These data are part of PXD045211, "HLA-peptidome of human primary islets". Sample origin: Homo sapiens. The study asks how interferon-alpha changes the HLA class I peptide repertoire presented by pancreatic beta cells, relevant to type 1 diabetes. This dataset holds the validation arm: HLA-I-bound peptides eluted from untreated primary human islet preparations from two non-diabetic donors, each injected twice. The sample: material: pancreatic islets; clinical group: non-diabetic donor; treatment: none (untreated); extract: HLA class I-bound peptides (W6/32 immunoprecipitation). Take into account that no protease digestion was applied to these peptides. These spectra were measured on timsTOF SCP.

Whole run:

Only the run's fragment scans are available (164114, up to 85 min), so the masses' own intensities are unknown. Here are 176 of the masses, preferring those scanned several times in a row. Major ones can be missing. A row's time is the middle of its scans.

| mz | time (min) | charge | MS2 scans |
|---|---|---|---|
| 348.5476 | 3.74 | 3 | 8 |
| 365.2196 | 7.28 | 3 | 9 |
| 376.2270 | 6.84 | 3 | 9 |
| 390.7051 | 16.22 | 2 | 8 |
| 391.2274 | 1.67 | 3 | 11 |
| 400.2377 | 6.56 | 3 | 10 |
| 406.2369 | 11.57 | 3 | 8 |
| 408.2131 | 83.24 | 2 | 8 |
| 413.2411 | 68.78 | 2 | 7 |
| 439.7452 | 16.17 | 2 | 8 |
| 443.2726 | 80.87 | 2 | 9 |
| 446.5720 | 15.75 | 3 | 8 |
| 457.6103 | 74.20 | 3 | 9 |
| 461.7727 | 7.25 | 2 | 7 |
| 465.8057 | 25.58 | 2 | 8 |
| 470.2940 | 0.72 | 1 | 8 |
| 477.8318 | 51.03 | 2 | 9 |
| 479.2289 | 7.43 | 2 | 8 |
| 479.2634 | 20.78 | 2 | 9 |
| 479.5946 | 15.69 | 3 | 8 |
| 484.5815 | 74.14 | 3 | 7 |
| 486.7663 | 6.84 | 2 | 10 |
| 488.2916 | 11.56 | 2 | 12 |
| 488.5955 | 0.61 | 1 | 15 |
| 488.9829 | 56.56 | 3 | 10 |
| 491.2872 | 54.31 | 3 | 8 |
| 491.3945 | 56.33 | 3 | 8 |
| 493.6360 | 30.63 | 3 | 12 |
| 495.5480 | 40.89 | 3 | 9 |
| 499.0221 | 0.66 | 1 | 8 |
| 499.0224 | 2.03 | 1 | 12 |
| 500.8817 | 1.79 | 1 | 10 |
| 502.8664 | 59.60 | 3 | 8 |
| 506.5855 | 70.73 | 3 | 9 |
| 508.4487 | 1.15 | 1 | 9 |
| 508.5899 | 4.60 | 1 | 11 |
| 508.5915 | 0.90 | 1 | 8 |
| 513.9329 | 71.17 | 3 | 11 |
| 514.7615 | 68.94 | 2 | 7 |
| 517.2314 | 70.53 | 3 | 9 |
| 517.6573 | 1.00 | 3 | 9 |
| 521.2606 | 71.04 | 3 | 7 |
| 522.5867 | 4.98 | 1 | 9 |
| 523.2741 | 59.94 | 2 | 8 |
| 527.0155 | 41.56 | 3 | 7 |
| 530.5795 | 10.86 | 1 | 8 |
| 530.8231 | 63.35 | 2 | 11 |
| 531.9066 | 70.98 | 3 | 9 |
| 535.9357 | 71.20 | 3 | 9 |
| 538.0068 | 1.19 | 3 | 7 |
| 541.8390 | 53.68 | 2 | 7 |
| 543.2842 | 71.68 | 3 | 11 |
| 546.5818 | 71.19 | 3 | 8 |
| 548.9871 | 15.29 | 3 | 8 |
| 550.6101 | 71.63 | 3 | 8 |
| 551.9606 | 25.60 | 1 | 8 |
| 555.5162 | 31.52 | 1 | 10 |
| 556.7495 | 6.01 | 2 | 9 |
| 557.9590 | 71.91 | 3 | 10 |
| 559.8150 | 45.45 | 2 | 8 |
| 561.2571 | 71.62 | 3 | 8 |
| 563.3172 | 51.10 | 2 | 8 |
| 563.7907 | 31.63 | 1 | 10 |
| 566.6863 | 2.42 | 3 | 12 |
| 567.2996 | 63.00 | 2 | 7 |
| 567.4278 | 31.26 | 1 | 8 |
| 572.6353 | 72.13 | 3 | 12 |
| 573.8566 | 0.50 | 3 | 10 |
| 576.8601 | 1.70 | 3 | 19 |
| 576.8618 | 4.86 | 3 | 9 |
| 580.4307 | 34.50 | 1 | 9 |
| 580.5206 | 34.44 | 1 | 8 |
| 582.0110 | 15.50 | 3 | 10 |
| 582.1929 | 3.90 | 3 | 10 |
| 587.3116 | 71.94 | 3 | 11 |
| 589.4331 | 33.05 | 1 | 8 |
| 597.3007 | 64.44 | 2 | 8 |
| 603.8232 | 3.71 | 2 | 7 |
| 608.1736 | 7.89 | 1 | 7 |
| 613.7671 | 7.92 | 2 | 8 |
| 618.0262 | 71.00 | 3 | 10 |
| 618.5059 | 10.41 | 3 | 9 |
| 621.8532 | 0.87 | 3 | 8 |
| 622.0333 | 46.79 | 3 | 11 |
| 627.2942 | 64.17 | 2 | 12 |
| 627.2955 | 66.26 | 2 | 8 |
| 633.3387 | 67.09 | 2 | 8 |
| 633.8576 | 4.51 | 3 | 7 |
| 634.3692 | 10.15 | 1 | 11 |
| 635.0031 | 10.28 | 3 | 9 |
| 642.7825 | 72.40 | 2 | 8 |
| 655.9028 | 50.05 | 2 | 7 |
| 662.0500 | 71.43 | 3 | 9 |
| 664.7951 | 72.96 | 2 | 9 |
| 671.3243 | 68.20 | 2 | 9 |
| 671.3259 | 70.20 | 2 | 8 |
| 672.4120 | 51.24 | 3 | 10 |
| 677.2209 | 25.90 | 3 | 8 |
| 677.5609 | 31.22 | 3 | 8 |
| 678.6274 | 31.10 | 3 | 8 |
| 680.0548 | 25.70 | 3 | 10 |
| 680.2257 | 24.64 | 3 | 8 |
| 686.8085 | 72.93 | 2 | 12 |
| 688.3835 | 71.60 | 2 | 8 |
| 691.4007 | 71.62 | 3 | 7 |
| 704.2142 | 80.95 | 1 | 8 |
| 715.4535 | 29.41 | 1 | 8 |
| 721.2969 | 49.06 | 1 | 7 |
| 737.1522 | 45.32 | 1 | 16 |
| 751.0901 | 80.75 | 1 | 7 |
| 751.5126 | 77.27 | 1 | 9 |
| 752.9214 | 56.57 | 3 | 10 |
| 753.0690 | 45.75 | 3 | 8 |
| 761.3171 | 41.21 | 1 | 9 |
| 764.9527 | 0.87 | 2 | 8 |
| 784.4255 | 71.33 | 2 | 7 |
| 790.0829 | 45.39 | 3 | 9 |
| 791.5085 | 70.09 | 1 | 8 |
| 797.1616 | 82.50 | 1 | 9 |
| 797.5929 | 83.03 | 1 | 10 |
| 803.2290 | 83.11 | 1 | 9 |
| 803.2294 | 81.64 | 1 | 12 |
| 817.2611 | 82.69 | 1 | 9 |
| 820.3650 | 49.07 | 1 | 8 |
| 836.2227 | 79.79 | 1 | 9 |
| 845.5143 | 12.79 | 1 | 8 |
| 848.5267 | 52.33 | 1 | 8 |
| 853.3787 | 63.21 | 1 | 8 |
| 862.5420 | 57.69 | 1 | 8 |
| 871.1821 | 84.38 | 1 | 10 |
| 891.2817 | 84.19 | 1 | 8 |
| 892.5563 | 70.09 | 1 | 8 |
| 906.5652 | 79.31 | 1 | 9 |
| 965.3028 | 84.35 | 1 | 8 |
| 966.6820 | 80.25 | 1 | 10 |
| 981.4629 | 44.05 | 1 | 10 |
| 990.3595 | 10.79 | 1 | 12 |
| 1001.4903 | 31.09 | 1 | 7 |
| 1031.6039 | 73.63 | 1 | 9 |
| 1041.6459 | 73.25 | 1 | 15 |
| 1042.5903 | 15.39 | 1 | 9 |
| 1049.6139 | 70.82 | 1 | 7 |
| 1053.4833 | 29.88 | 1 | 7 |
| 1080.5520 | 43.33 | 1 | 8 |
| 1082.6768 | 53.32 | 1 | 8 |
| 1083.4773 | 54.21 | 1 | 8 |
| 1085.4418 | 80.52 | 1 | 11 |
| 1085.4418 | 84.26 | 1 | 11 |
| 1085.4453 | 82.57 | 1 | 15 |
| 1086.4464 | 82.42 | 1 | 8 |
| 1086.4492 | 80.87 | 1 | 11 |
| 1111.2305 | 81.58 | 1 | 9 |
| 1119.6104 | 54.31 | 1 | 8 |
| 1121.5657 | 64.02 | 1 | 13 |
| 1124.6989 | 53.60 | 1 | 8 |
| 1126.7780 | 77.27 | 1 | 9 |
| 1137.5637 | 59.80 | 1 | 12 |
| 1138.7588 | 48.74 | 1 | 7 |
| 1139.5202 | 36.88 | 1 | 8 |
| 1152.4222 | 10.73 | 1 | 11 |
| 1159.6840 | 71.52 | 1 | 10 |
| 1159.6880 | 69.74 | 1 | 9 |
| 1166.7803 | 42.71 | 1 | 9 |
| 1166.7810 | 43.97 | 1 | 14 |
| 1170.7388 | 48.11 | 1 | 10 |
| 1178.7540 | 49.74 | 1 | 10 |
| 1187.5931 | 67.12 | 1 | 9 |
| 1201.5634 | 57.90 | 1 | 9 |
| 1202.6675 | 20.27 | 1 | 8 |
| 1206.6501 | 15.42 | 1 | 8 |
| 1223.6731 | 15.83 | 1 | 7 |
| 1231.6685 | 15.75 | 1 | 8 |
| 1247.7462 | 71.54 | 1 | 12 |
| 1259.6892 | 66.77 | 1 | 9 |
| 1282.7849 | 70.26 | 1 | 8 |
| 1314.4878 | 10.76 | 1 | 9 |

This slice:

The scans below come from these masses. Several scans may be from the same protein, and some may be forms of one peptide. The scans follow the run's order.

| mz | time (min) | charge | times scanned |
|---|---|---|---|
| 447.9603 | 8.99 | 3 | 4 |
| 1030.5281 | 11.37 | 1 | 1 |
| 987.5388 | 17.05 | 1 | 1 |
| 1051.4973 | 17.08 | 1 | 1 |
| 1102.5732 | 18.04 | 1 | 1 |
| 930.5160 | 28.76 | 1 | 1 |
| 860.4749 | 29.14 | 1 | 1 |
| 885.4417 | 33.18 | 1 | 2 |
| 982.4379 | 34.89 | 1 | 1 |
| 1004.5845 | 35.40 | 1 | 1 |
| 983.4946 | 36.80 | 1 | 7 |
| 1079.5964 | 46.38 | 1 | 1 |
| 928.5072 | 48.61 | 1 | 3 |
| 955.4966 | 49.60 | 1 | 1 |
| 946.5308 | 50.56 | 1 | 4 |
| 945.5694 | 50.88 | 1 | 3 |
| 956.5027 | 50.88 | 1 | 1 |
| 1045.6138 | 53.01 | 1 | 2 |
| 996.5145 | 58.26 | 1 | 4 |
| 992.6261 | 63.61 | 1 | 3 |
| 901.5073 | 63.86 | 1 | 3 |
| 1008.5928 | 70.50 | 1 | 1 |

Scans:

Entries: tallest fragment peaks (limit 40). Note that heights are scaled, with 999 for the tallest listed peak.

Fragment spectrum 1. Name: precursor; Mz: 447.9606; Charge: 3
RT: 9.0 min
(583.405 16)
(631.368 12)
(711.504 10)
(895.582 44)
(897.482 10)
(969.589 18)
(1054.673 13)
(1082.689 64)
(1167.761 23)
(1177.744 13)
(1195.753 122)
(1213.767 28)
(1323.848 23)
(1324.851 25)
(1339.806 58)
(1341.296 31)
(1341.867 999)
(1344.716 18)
Ion assignments:
  583.405 b5
  631.368 y5
  711.504 b6
  969.589 b8
  1054.673 y9-H2O
  1082.689 b9
  1167.761 a10
  1177.744 b10-H2O
  1195.753 b10
  1341.867 precursor
Putative peptide: LRGKKKEELLK (high, 99%)
Protein: Large ribosomal subunit protein uL29 (RPL35, P42766)

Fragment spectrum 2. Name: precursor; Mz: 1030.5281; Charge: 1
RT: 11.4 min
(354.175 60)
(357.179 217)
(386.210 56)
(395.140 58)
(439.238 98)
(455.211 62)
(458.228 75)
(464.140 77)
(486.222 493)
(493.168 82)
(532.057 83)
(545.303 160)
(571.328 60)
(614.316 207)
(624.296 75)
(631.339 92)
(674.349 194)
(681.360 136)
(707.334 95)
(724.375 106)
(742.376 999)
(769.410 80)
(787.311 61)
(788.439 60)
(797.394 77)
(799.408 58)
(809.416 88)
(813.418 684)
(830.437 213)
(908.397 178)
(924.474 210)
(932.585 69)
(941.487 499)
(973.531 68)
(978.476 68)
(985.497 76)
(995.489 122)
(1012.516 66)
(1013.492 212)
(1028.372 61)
Ion assignments:
  357.179 b3
  386.210 internal EKQ
  458.228 a4
  486.222 b4
  545.303 y5
  614.316 b5
  674.349 y6
  742.376 b6
  813.418 b7
  1012.516 precursor-H2O
  1013.492 precursor-NH3
Putative peptide: NEIEKQAQA (high, 99%)
Protein: ADP-ribosylation factor GTPase-activating protein 3 (ARFGAP3, Q9NP61)

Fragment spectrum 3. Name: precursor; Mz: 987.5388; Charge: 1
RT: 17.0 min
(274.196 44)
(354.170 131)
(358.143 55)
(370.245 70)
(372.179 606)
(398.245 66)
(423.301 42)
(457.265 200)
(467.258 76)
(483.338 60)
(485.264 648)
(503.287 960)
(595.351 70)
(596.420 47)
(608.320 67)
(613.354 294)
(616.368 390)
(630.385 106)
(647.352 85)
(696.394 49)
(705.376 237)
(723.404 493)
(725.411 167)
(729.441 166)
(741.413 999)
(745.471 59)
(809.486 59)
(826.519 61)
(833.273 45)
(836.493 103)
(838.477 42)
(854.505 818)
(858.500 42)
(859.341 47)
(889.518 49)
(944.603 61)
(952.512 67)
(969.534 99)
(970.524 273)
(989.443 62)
Ion assignments:
  370.245 internal LKQ
  372.179 b3
  457.265 a4
  467.258 b4-H2O
  483.338 internal LLKQ
  485.264 b4
  503.287 y4
  595.351 b5-H2O
  613.354 b5
  616.368 y5
  723.404 b6-H2O
  741.413 b6
  826.519 a7
  836.493 b7-H2O
  854.505 b7
  858.500 y7
  969.534 precursor-H2O
  970.524 precursor-NH3
Putative peptide: EELLKQLD (high, 99%)
Protein: Large ribosomal subunit protein uL29 (RPL35, P42766)

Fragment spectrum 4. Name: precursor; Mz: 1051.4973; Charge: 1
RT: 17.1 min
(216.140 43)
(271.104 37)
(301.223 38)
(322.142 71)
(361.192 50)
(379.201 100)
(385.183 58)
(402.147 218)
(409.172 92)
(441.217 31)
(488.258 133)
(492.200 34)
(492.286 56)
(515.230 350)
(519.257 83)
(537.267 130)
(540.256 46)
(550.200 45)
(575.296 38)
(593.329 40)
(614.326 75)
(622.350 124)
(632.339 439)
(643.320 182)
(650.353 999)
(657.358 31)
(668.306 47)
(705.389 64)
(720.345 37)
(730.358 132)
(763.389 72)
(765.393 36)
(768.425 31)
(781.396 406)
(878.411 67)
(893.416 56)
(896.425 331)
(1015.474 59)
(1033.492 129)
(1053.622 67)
Ion assignments:
  271.104 y2
  322.142 b3
  361.192 internal YSK-H2O
  379.201 internal YSK
  402.147 y3
  409.172 b4
  488.258 internal KIMD
  492.286 internal YSKI
  515.230 y4
  519.257 b5-H2O
  537.267 b5
  622.350 a6
  632.339 b6-H2O
  643.320 y5
  650.353 b6
  730.358 y6
  763.389 b7-H2O
  781.396 b7
  878.411 b8-H2O
  893.416 y7
  896.425 b8
  1033.492 precursor-H2O
Putative peptide: GTYSKIMDH (high, 99%)
Protein: Rho-associated protein kinase 2 (ROCK2, O75116)

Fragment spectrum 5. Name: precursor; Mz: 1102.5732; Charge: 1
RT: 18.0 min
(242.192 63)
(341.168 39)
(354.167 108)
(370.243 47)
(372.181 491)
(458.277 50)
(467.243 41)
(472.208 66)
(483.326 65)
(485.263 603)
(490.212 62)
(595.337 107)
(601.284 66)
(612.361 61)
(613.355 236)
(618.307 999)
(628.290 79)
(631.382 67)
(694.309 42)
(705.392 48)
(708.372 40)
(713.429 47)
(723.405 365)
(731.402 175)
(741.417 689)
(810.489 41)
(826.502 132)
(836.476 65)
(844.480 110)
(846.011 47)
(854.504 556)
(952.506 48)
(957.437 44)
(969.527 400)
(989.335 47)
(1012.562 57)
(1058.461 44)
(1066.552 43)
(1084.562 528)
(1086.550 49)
Compared with scan 3, this peptide measures about 115.03 Da heavier. Recurring here: that scan's b3, b4, b5, b6 and b7. Moved by the same mass: that scan's y4 to 618.307 (y5 here), y5 to 731.402 (y6 here).
Ion assignments:
  242.192 internal LK
  370.243 internal LKQ
  372.181 b3
  467.243 b4-H2O
  472.208 y4-H2O
  483.326 internal LLKQ
  485.263 b4
  490.212 y4
  595.337 b5-H2O
  601.284 y5-NH3
  613.355 b5
  618.307 y5
  713.429 a6
  723.405 b6-H2O
  731.402 y6
  741.417 b6
  826.502 a7
  836.476 b7-H2O
  844.480 y7
  854.504 b7
  952.506 b8-NH3
  969.527 b8
  1084.562 precursor-H2O
Putative peptide: EELLKQLDD (high, 99%)
Protein: Large ribosomal subunit protein uL29 (RPL35, P42766)

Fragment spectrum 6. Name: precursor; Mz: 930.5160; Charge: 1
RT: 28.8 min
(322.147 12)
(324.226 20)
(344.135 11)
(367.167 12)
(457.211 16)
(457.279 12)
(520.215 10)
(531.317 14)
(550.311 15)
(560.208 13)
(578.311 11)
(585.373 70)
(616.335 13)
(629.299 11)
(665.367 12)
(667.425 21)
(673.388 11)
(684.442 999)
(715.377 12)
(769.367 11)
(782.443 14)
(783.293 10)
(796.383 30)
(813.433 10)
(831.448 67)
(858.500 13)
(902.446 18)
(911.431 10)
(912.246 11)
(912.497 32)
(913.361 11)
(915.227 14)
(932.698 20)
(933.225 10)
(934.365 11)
Ion assignments:
  324.226 internal PII
  344.135 b3
  457.211 b4
  457.279 y4-NH3
  667.425 y6-NH3
  684.442 y6
  782.443 y7-NH3
  796.383 b7-NH3
  813.433 b7
  912.497 precursor-H2O
Putative peptide: MDPIISRV (high, 98%)
Protein: Protein BTG2 (BTG2, P78543)

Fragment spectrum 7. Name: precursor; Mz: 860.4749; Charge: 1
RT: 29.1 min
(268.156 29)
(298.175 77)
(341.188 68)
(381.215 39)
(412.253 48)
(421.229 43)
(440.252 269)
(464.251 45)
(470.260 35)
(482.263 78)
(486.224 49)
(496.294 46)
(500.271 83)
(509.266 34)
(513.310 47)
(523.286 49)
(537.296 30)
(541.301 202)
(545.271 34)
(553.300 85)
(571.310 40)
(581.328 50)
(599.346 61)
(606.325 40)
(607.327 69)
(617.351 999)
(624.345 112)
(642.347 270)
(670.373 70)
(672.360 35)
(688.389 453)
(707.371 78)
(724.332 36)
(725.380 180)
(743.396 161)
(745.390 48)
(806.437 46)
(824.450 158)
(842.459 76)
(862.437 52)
Ion assignments:
  298.175 internal PVT
  412.253 a5
  421.229 y4
  440.252 b5
  500.271 internal PVTTT
  513.310 a6
  523.286 b6-H2O
  541.301 b6
  599.346 y6-H2O
  617.351 y6
  642.347 b7
  670.373 y7-H2O
  688.389 y7
  725.380 b8-H2O
  743.396 b8
  842.459 precursor-H2O
Putative peptide: TAAPVTTTV (high, 99%)
Protein: Sterol regulatory element-binding protein 1 (SREBF1, P36956)

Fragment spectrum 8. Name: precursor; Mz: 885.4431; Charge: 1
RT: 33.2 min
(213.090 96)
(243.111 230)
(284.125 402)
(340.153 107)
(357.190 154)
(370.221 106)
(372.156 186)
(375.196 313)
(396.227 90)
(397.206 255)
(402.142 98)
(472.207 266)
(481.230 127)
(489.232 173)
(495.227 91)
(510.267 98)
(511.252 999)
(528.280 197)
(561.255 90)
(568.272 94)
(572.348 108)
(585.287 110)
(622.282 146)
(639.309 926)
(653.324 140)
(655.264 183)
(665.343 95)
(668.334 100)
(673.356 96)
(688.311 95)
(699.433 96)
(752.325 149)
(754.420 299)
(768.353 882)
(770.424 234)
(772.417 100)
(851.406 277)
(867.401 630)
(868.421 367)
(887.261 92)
Ion assignments:
  213.090 b2
  243.111 internal NQ
  284.125 b3
  372.156 internal NQE
  375.196 y3
  396.227 internal PALN
  397.206 b4
  472.207 y4-NH3
  489.232 y4
  511.252 b5
  585.287 y5-NH3
  622.282 b6-NH3
  639.309 b6
  653.324 internal PALNQE
  673.356 y6
  768.353 b7
  770.424 y7
  868.421 precursor-NH3
Putative peptide: DPALNQEV (high, 99%)
Protein: Hypoxia-inducible factor 1-alpha (HIF1A, Q16665)

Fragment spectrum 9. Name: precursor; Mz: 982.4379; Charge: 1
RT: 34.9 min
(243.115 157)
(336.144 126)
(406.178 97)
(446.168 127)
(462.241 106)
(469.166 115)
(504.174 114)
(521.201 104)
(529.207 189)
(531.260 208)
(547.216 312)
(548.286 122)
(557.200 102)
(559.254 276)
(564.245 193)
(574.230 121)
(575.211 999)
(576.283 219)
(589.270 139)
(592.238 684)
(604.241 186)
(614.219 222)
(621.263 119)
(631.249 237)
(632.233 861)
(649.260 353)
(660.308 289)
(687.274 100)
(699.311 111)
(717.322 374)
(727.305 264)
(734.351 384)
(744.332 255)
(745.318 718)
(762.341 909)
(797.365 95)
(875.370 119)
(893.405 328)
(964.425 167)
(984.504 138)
Ion assignments:
  406.178 internal YGNA
  462.241 y5
  504.174 b5-NH3
  521.201 b5
  559.254 y6-NH3
  564.245 a6
  574.230 b6-H2O
  575.211 b6-NH3
  576.283 y6
  592.238 b6
  621.263 a7
  631.249 b7-H2O
  632.233 b7-NH3
  649.260 b7
  734.351 a8
  744.332 b8-H2O
  745.318 b8-NH3
  762.341 b8
  875.370 b9-H2O
  964.425 precursor-H2O
Putative peptide: GEYGNAGIMA (high, 99%)
Protein: Filamin A-interacting protein 1-like (FILIP1L, Q4L180)

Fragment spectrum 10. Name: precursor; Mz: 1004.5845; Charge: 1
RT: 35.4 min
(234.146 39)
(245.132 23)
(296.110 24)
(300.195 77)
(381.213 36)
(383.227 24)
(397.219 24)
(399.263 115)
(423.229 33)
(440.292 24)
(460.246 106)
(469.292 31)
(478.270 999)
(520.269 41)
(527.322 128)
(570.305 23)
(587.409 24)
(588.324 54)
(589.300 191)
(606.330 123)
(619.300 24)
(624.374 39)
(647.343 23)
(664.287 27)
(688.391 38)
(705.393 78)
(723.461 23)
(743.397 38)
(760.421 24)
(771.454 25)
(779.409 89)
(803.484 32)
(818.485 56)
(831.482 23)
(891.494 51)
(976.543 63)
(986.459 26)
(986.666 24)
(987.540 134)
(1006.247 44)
Ion assignments:
  234.146 y2
  245.132 internal PF
  300.195 b3
  381.213 y3
  399.263 b4
  440.292 internal VIVQ
  478.270 y4
  527.322 b5
  588.324 y5-H2O
  589.300 y5-NH3
  606.330 y5
  624.374 b6
  705.393 y6
  771.454 b7
  818.485 y7
Putative peptide: SVIVQPFSK (high, 99%)
Protein: Zinc finger protein 280D (ZNF280D, Q6N043)

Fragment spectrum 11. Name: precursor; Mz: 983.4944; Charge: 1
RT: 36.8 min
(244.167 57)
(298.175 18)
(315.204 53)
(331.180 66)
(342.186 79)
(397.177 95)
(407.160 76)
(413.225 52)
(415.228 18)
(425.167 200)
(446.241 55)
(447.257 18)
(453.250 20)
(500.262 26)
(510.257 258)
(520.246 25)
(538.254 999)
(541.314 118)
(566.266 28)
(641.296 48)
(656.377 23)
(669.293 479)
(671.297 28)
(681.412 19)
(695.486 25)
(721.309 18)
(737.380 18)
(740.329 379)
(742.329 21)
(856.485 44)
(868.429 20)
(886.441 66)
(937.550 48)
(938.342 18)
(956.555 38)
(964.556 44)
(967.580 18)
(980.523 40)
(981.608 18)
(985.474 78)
Ion assignments:
  244.167 y2
  298.175 internal SPI
  315.204 y3
  331.180 internal MAK
  342.186 internal PIM
  397.177 a4
  407.160 b4-H2O
  413.225 internal PIMA
  425.167 b4
  446.241 y4
  510.257 a5
  520.246 b5-H2O
  538.254 b5
  541.314 internal PIMAK
  641.296 a6
  656.377 y6
  669.293 b6
  740.329 b7
  868.429 b8
Putative peptide: [Gln->pyro-Glu]-QESPIMAKP (high, 99%)
Protein: ADP-ribosylation factor GTPase-activating protein 3 (ARFGAP3, Q9NP61)

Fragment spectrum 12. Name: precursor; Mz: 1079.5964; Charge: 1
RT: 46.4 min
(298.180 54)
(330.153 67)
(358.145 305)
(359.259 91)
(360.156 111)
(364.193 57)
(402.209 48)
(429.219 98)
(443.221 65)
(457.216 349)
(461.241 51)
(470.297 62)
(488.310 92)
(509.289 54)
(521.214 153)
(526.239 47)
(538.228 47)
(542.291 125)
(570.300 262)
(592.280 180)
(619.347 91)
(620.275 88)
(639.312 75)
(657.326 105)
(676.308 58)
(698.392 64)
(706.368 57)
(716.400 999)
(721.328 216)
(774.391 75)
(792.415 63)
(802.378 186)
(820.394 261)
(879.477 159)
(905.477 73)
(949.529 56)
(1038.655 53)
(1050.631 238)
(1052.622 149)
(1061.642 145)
Ion assignments:
  358.145 internal PME
  359.259 y3
  360.156 internal MEV
  364.193 b3
  443.221 b4-H2O
  457.216 internal PMEV
  461.241 b4
  470.297 y4-H2O
  488.310 y4
  521.214 internal YPME
  570.300 internal PMEVL
  592.280 b5
  619.347 y5
  698.392 y6-H2O
  716.400 y6
  721.328 b6
  802.378 b7-H2O
  820.394 b7
  879.477 y7
Putative peptide: SIYPMEVLK (high, 99%)
Protein: Mitochondrial adenyl nucleotide antiporter SLC25A25 (SLC25A25, Q6KCM7)

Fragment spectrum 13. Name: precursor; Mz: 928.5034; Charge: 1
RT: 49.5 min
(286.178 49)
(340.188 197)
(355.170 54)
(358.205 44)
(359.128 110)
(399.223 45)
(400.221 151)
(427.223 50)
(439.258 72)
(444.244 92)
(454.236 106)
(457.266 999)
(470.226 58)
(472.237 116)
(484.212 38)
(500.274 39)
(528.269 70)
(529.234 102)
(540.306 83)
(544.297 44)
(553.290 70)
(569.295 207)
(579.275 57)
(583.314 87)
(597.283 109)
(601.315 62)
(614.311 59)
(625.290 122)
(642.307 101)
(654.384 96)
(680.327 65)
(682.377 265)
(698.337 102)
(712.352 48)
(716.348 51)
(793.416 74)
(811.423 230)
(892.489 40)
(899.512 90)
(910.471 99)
Ion assignments:
  340.188 internal PIE
  427.223 internal SPIE
  439.258 y4-H2O
  444.244 a5
  454.236 b5-H2O
  457.266 y4
  472.237 b5
  544.297 y5
  569.295 b6
  583.314 y6-H2O
  601.315 y6
  654.384 a7
  682.377 b7
  698.337 y7-H2O
  716.348 y7
  793.416 b8-H2O
  811.423 b8
Putative peptide: VLDGSPIEV (high, 99%)
Protein: APOBEC1 complementation factor (A1CF, Q9NQ94)

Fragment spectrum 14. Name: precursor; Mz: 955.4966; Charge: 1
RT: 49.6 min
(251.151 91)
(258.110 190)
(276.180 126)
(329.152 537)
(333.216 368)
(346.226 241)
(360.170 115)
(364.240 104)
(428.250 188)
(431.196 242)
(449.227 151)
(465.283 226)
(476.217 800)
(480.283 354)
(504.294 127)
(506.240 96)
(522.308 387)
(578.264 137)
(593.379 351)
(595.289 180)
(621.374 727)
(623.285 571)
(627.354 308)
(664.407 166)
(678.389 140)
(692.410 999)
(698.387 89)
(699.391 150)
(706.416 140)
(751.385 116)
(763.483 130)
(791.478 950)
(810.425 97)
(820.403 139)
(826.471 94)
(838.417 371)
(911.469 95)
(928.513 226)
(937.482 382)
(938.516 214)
Ion assignments:
  258.110 b3
  329.152 b4
  333.216 y3
  476.217 b5
  480.283 y4
  595.289 a6
  623.285 b6
  627.354 y5
  698.387 y6
  751.385 b7
  810.425 a8
  820.403 b8-H2O
  838.417 b8
  937.482 precursor-H2O
Putative peptide: DAAAFFKSV (high, 99%)
Protein: Sodium/hydrogen exchanger 7 (SLC9A7, Q96T83)

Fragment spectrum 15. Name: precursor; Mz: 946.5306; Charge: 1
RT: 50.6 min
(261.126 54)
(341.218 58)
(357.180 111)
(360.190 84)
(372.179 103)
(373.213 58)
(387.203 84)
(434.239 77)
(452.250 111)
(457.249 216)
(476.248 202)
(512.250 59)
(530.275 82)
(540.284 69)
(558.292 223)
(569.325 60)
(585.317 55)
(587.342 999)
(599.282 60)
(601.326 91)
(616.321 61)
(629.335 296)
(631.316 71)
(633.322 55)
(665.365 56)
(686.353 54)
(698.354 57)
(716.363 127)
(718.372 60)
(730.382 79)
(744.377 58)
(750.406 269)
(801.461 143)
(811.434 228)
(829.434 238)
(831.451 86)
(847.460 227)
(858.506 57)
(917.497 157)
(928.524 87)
Ion assignments:
  261.126 internal PY
  357.180 internal PTAS
  360.190 b3
  373.213 internal TASL
  457.249 b4
  540.284 b5-H2O
  558.292 b5
  569.325 y6-H2O
  587.342 y6
  629.335 b6
  698.354 b7-H2O
  716.363 b7
  750.406 y7
  801.461 a8
  811.434 b8-H2O
  829.434 b8
  847.460 y8
  928.524 precursor-H2O
Putative peptide: VPYPTASLV (high, 99%)
Protein: Pericentriolar material 1 protein (PCM1, Q15154)

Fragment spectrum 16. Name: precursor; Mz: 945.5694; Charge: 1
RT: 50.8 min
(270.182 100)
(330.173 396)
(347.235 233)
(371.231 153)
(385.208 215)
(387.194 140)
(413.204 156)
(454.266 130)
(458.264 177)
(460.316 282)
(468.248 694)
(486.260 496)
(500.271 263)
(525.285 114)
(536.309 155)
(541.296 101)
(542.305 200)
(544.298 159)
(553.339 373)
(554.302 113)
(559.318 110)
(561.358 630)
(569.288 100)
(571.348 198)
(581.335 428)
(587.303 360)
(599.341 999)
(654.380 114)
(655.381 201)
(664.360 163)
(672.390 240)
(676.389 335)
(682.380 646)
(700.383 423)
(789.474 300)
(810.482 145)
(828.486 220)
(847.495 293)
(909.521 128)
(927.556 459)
Ion assignments:
  270.182 b3
  347.235 y3
  385.208 b4
  458.264 a5
  460.316 y4
  468.248 b5-H2O
  486.260 b5
  561.358 y5
  571.348 a6
  581.335 b6-H2O
  599.341 b6
  672.390 a7
  676.389 y6
  682.380 b7-H2O
  700.383 b7
  789.474 y7
  810.482 b8-H2O
  828.486 b8
  927.556 precursor-H2O
Putative peptide: GVLDTLTKV (high, 99%)
Protein: c-Myc-binding protein (MYCBP, Q99417)

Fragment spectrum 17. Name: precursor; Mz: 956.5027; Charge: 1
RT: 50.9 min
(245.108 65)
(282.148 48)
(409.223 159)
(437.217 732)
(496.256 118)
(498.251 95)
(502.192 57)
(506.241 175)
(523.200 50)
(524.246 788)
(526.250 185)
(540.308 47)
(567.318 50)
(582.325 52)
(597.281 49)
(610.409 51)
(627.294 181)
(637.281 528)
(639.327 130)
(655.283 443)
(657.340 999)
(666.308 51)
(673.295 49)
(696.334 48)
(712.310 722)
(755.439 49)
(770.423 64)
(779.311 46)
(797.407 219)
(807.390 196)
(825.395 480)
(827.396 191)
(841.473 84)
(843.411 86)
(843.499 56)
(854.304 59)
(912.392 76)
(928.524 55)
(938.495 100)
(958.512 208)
Ion assignments:
  409.223 a4
  437.217 b4
  496.256 a5
  506.241 b5-H2O
  524.246 b5
  627.294 a6
  637.281 b6-H2O
  639.327 y6-H2O
  655.283 b6
  657.340 y6
  712.310 b7
  770.423 y7
  797.407 a8
  807.390 b8-H2O
  825.395 b8
  841.473 y8
Putative peptide: DAIHSMGLI (high, 99%)
Protein: Rho-associated protein kinase 2 (ROCK2, O75116)

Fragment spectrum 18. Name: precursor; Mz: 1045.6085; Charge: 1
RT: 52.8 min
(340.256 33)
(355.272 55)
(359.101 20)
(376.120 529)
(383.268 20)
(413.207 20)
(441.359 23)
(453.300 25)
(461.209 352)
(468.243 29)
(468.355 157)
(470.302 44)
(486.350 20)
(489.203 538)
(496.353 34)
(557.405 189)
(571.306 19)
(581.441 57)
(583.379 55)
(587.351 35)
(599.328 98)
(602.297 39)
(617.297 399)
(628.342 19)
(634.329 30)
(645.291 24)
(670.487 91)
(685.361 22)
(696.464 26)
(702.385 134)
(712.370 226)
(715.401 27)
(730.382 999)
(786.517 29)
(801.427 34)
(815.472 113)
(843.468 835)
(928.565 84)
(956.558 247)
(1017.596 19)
Ion assignments:
  340.256 internal ILI
  355.272 internal IKI
  376.120 b3
  461.209 a4
  468.355 internal IKIL
  470.302 internal DIKI
  489.203 b4
  557.405 y5
  617.297 b5
  670.487 y6
  702.385 a6
  712.370 b6-H2O
  730.382 b6
  815.472 a7
  843.468 b7
  928.565 a8
  956.558 b8
Putative peptide: MEDIKILIA (high, 99%)
Protein: Hypoxia-inducible factor 1-alpha (HIF1A, Q16665)

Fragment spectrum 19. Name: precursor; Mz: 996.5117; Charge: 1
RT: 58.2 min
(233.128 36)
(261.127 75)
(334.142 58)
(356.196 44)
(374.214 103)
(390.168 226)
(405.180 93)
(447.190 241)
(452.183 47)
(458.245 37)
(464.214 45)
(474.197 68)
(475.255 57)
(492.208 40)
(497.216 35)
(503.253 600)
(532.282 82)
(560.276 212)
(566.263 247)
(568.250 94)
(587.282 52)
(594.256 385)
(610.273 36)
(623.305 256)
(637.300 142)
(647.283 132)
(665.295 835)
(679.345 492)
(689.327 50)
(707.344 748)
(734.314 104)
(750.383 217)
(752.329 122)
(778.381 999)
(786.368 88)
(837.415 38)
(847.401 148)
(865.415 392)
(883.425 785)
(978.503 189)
Ion assignments:
  233.128 internal PY-CO
  261.127 internal PY
  334.142 internal EGF
  374.214 b3
  390.168 internal PYE
  405.180 internal EGFA
  447.190 internal PYEG
  475.255 a4
  503.253 b4
  532.282 a5
  560.276 b5
  594.256 internal PYEGF
  623.305 y6
  665.295 internal PYEGFA
  679.345 a6
  689.327 b6-H2O
  707.344 b6
  750.383 a7
  778.381 b7
  786.368 y7
  837.415 a8
  847.401 b8-H2O
  865.415 b8
  883.425 y8
  978.503 precursor-H2O
Putative peptide: IPYEGFASL (high, 99%)
Protein: E3 ubiquitin-protein ligase HECW2 (HECW2, Q9P2P5)

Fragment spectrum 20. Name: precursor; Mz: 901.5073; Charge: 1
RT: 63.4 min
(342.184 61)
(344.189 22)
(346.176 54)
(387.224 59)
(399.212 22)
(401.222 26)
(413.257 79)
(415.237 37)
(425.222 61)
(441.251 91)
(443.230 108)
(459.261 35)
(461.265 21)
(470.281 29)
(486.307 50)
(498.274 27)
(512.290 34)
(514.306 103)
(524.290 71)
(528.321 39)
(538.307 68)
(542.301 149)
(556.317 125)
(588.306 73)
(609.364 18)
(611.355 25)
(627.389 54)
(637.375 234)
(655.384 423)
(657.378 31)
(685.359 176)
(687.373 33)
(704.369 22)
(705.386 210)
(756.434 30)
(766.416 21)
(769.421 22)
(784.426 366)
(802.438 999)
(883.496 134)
Ion assignments:
  342.184 internal PPF
  344.189 internal TIE
  346.176 internal PFT
  413.257 a4
  441.251 b4
  443.230 internal PPFT
  459.261 internal PFTI
  461.265 y4
  514.306 a5
  524.290 b5-H2O
  542.301 b5
  556.317 internal PPFTI
  588.306 internal PFTIE
  627.389 a6
  637.375 b6-H2O
  655.384 b6
  685.359 internal PPFTIE
  687.373 y6-H2O
  705.386 y6
  756.434 a7
  766.416 b7-H2O
  784.426 b7
  802.438 y7
  883.496 precursor-H2O
Putative peptide: VPPFTIEV (high, 99%)
Protein: Glycine amidinotransferase, mitochondrial (GATM, P50440)

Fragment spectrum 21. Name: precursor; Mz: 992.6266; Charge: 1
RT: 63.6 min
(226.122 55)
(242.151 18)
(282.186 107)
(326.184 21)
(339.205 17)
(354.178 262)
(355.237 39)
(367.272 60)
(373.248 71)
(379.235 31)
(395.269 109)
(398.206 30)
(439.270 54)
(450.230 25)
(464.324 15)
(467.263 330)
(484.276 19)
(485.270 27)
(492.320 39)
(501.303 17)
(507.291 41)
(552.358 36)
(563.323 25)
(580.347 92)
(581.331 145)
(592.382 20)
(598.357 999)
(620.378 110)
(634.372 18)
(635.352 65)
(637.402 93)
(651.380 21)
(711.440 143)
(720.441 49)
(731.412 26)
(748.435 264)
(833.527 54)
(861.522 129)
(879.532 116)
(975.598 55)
Ion assignments:
  226.122 internal PQ
  242.151 internal QL
  282.186 b3
  339.205 internal LPQ
  354.178 internal PQQ
  355.237 y3-H2O
  367.272 a4
  373.248 y3
  379.235 internal PALP
  395.269 b4
  464.324 a5
  467.263 internal LPQQ
  484.276 y4-NH3
  492.320 b5
  501.303 y4
  507.291 internal PALPQ
  581.331 y5-NH3
  592.382 a6
  598.357 y5
  620.378 b6
  635.352 internal PALPQQ
  711.440 y6
  720.441 a7
  731.412 b7-NH3
  748.435 b7
  833.527 a8
  861.522 b8
  879.532 y8
  975.598 precursor-NH3
Putative peptide: LPALPQQLI (high, 99%)
Protein: Collagen alpha-3(VI) chain (COL6A3, P12111)

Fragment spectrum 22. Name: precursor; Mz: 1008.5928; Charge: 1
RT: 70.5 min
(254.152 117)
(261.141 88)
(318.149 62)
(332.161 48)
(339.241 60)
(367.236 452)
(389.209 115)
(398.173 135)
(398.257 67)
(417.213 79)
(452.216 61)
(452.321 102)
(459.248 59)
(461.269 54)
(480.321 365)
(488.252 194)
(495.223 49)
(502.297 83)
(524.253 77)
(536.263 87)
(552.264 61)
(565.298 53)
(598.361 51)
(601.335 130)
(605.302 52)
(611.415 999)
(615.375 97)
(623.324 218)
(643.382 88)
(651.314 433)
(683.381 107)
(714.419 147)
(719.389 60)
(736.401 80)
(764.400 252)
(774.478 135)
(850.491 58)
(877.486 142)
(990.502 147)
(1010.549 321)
Ion assignments:
  254.152 internal PGV
  318.149 internal YPG
  332.161 internal AYP
  367.236 internal PGVL
  398.173 b3
  417.213 internal YPGV
  480.321 internal PGVLL
  495.223 b4
  611.415 y6
  623.324 a6
  651.314 b6
  736.401 a7
  764.400 b7
  774.478 y7
  877.486 b8
Putative peptide: YAYPGVLLI (high, 99%)
Protein: Aconitate hydratase, mitochondrial (ACO2, Q99798)

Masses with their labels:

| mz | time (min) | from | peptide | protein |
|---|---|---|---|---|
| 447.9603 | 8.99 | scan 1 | LRGKKKEELLK | RPL35 |
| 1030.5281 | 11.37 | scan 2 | NEIEKQAQA | ARFGAP3 |
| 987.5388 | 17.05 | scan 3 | EELLKQLD | RPL35 |
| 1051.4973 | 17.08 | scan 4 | GTYSKIMDH | ROCK2 |
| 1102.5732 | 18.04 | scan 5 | EELLKQLDD | RPL35 |
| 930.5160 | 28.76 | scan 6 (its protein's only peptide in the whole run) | MDPIISRV | BTG2 (rests on one peptide) |
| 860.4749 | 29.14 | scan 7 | TAAPVTTTV | SREBF1 |
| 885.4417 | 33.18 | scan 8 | DPALNQEV | HIF1A |
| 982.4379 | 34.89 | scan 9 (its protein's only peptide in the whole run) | GEYGNAGIMA | FILIP1L (rests on one peptide) |
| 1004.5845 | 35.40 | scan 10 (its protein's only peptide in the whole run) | SVIVQPFSK | ZNF280D (rests on one peptide) |
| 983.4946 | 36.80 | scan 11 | [Gln->pyro-Glu]-QESPIMAKP | ARFGAP3 |
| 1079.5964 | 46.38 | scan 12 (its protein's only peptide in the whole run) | SIYPMEVLK | SLC25A25 (rests on one peptide) |
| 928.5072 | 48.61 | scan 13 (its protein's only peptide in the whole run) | VLDGSPIEV | A1CF (rests on one peptide) |
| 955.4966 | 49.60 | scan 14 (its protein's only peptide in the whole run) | DAAAFFKSV | SLC9A7 (rests on one peptide) |
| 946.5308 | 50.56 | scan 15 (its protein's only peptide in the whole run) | VPYPTASLV | PCM1 (rests on one peptide) |
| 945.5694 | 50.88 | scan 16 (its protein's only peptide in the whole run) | GVLDTLTKV | MYCBP (rests on one peptide) |
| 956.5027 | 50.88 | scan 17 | DAIHSMGLI | ROCK2 |
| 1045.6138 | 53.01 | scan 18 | MEDIKILIA | HIF1A |
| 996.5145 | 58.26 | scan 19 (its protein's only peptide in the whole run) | IPYEGFASL | HECW2 (rests on one peptide) |
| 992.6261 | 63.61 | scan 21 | LPALPQQLI | COL6A3 |
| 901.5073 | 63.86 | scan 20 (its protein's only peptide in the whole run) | VPPFTIEV | GATM (rests on one peptide) |
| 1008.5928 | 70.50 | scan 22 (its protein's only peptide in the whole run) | YAYPGVLLI | ACO2 (rests on one peptide) |

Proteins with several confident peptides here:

- Scans 1, 3 and 5: 3 peptides of Large ribosomal subunit protein uL29 (RPL35, P42766). These scans cover residues 9-23 of its 123 residues.
- Scans 2 and 11: 2 peptides of ADP-ribosylation factor GTPase-activating protein 3 (ARFGAP3, Q9NP61). These scans cover residues 243-251 and 329-337 of its 516 residues.
- Scans 4 and 17: 2 peptides of Rho-associated protein kinase 2 (ROCK2, O75116). These scans cover residues 203-211 and 301-309 of its 1388 residues.
- Scans 8 and 18: 2 peptides of Hypoxia-inducible factor 1-alpha (HIF1A, Q16665). These scans cover residues 467-474 and 632-640 of its 826 residues.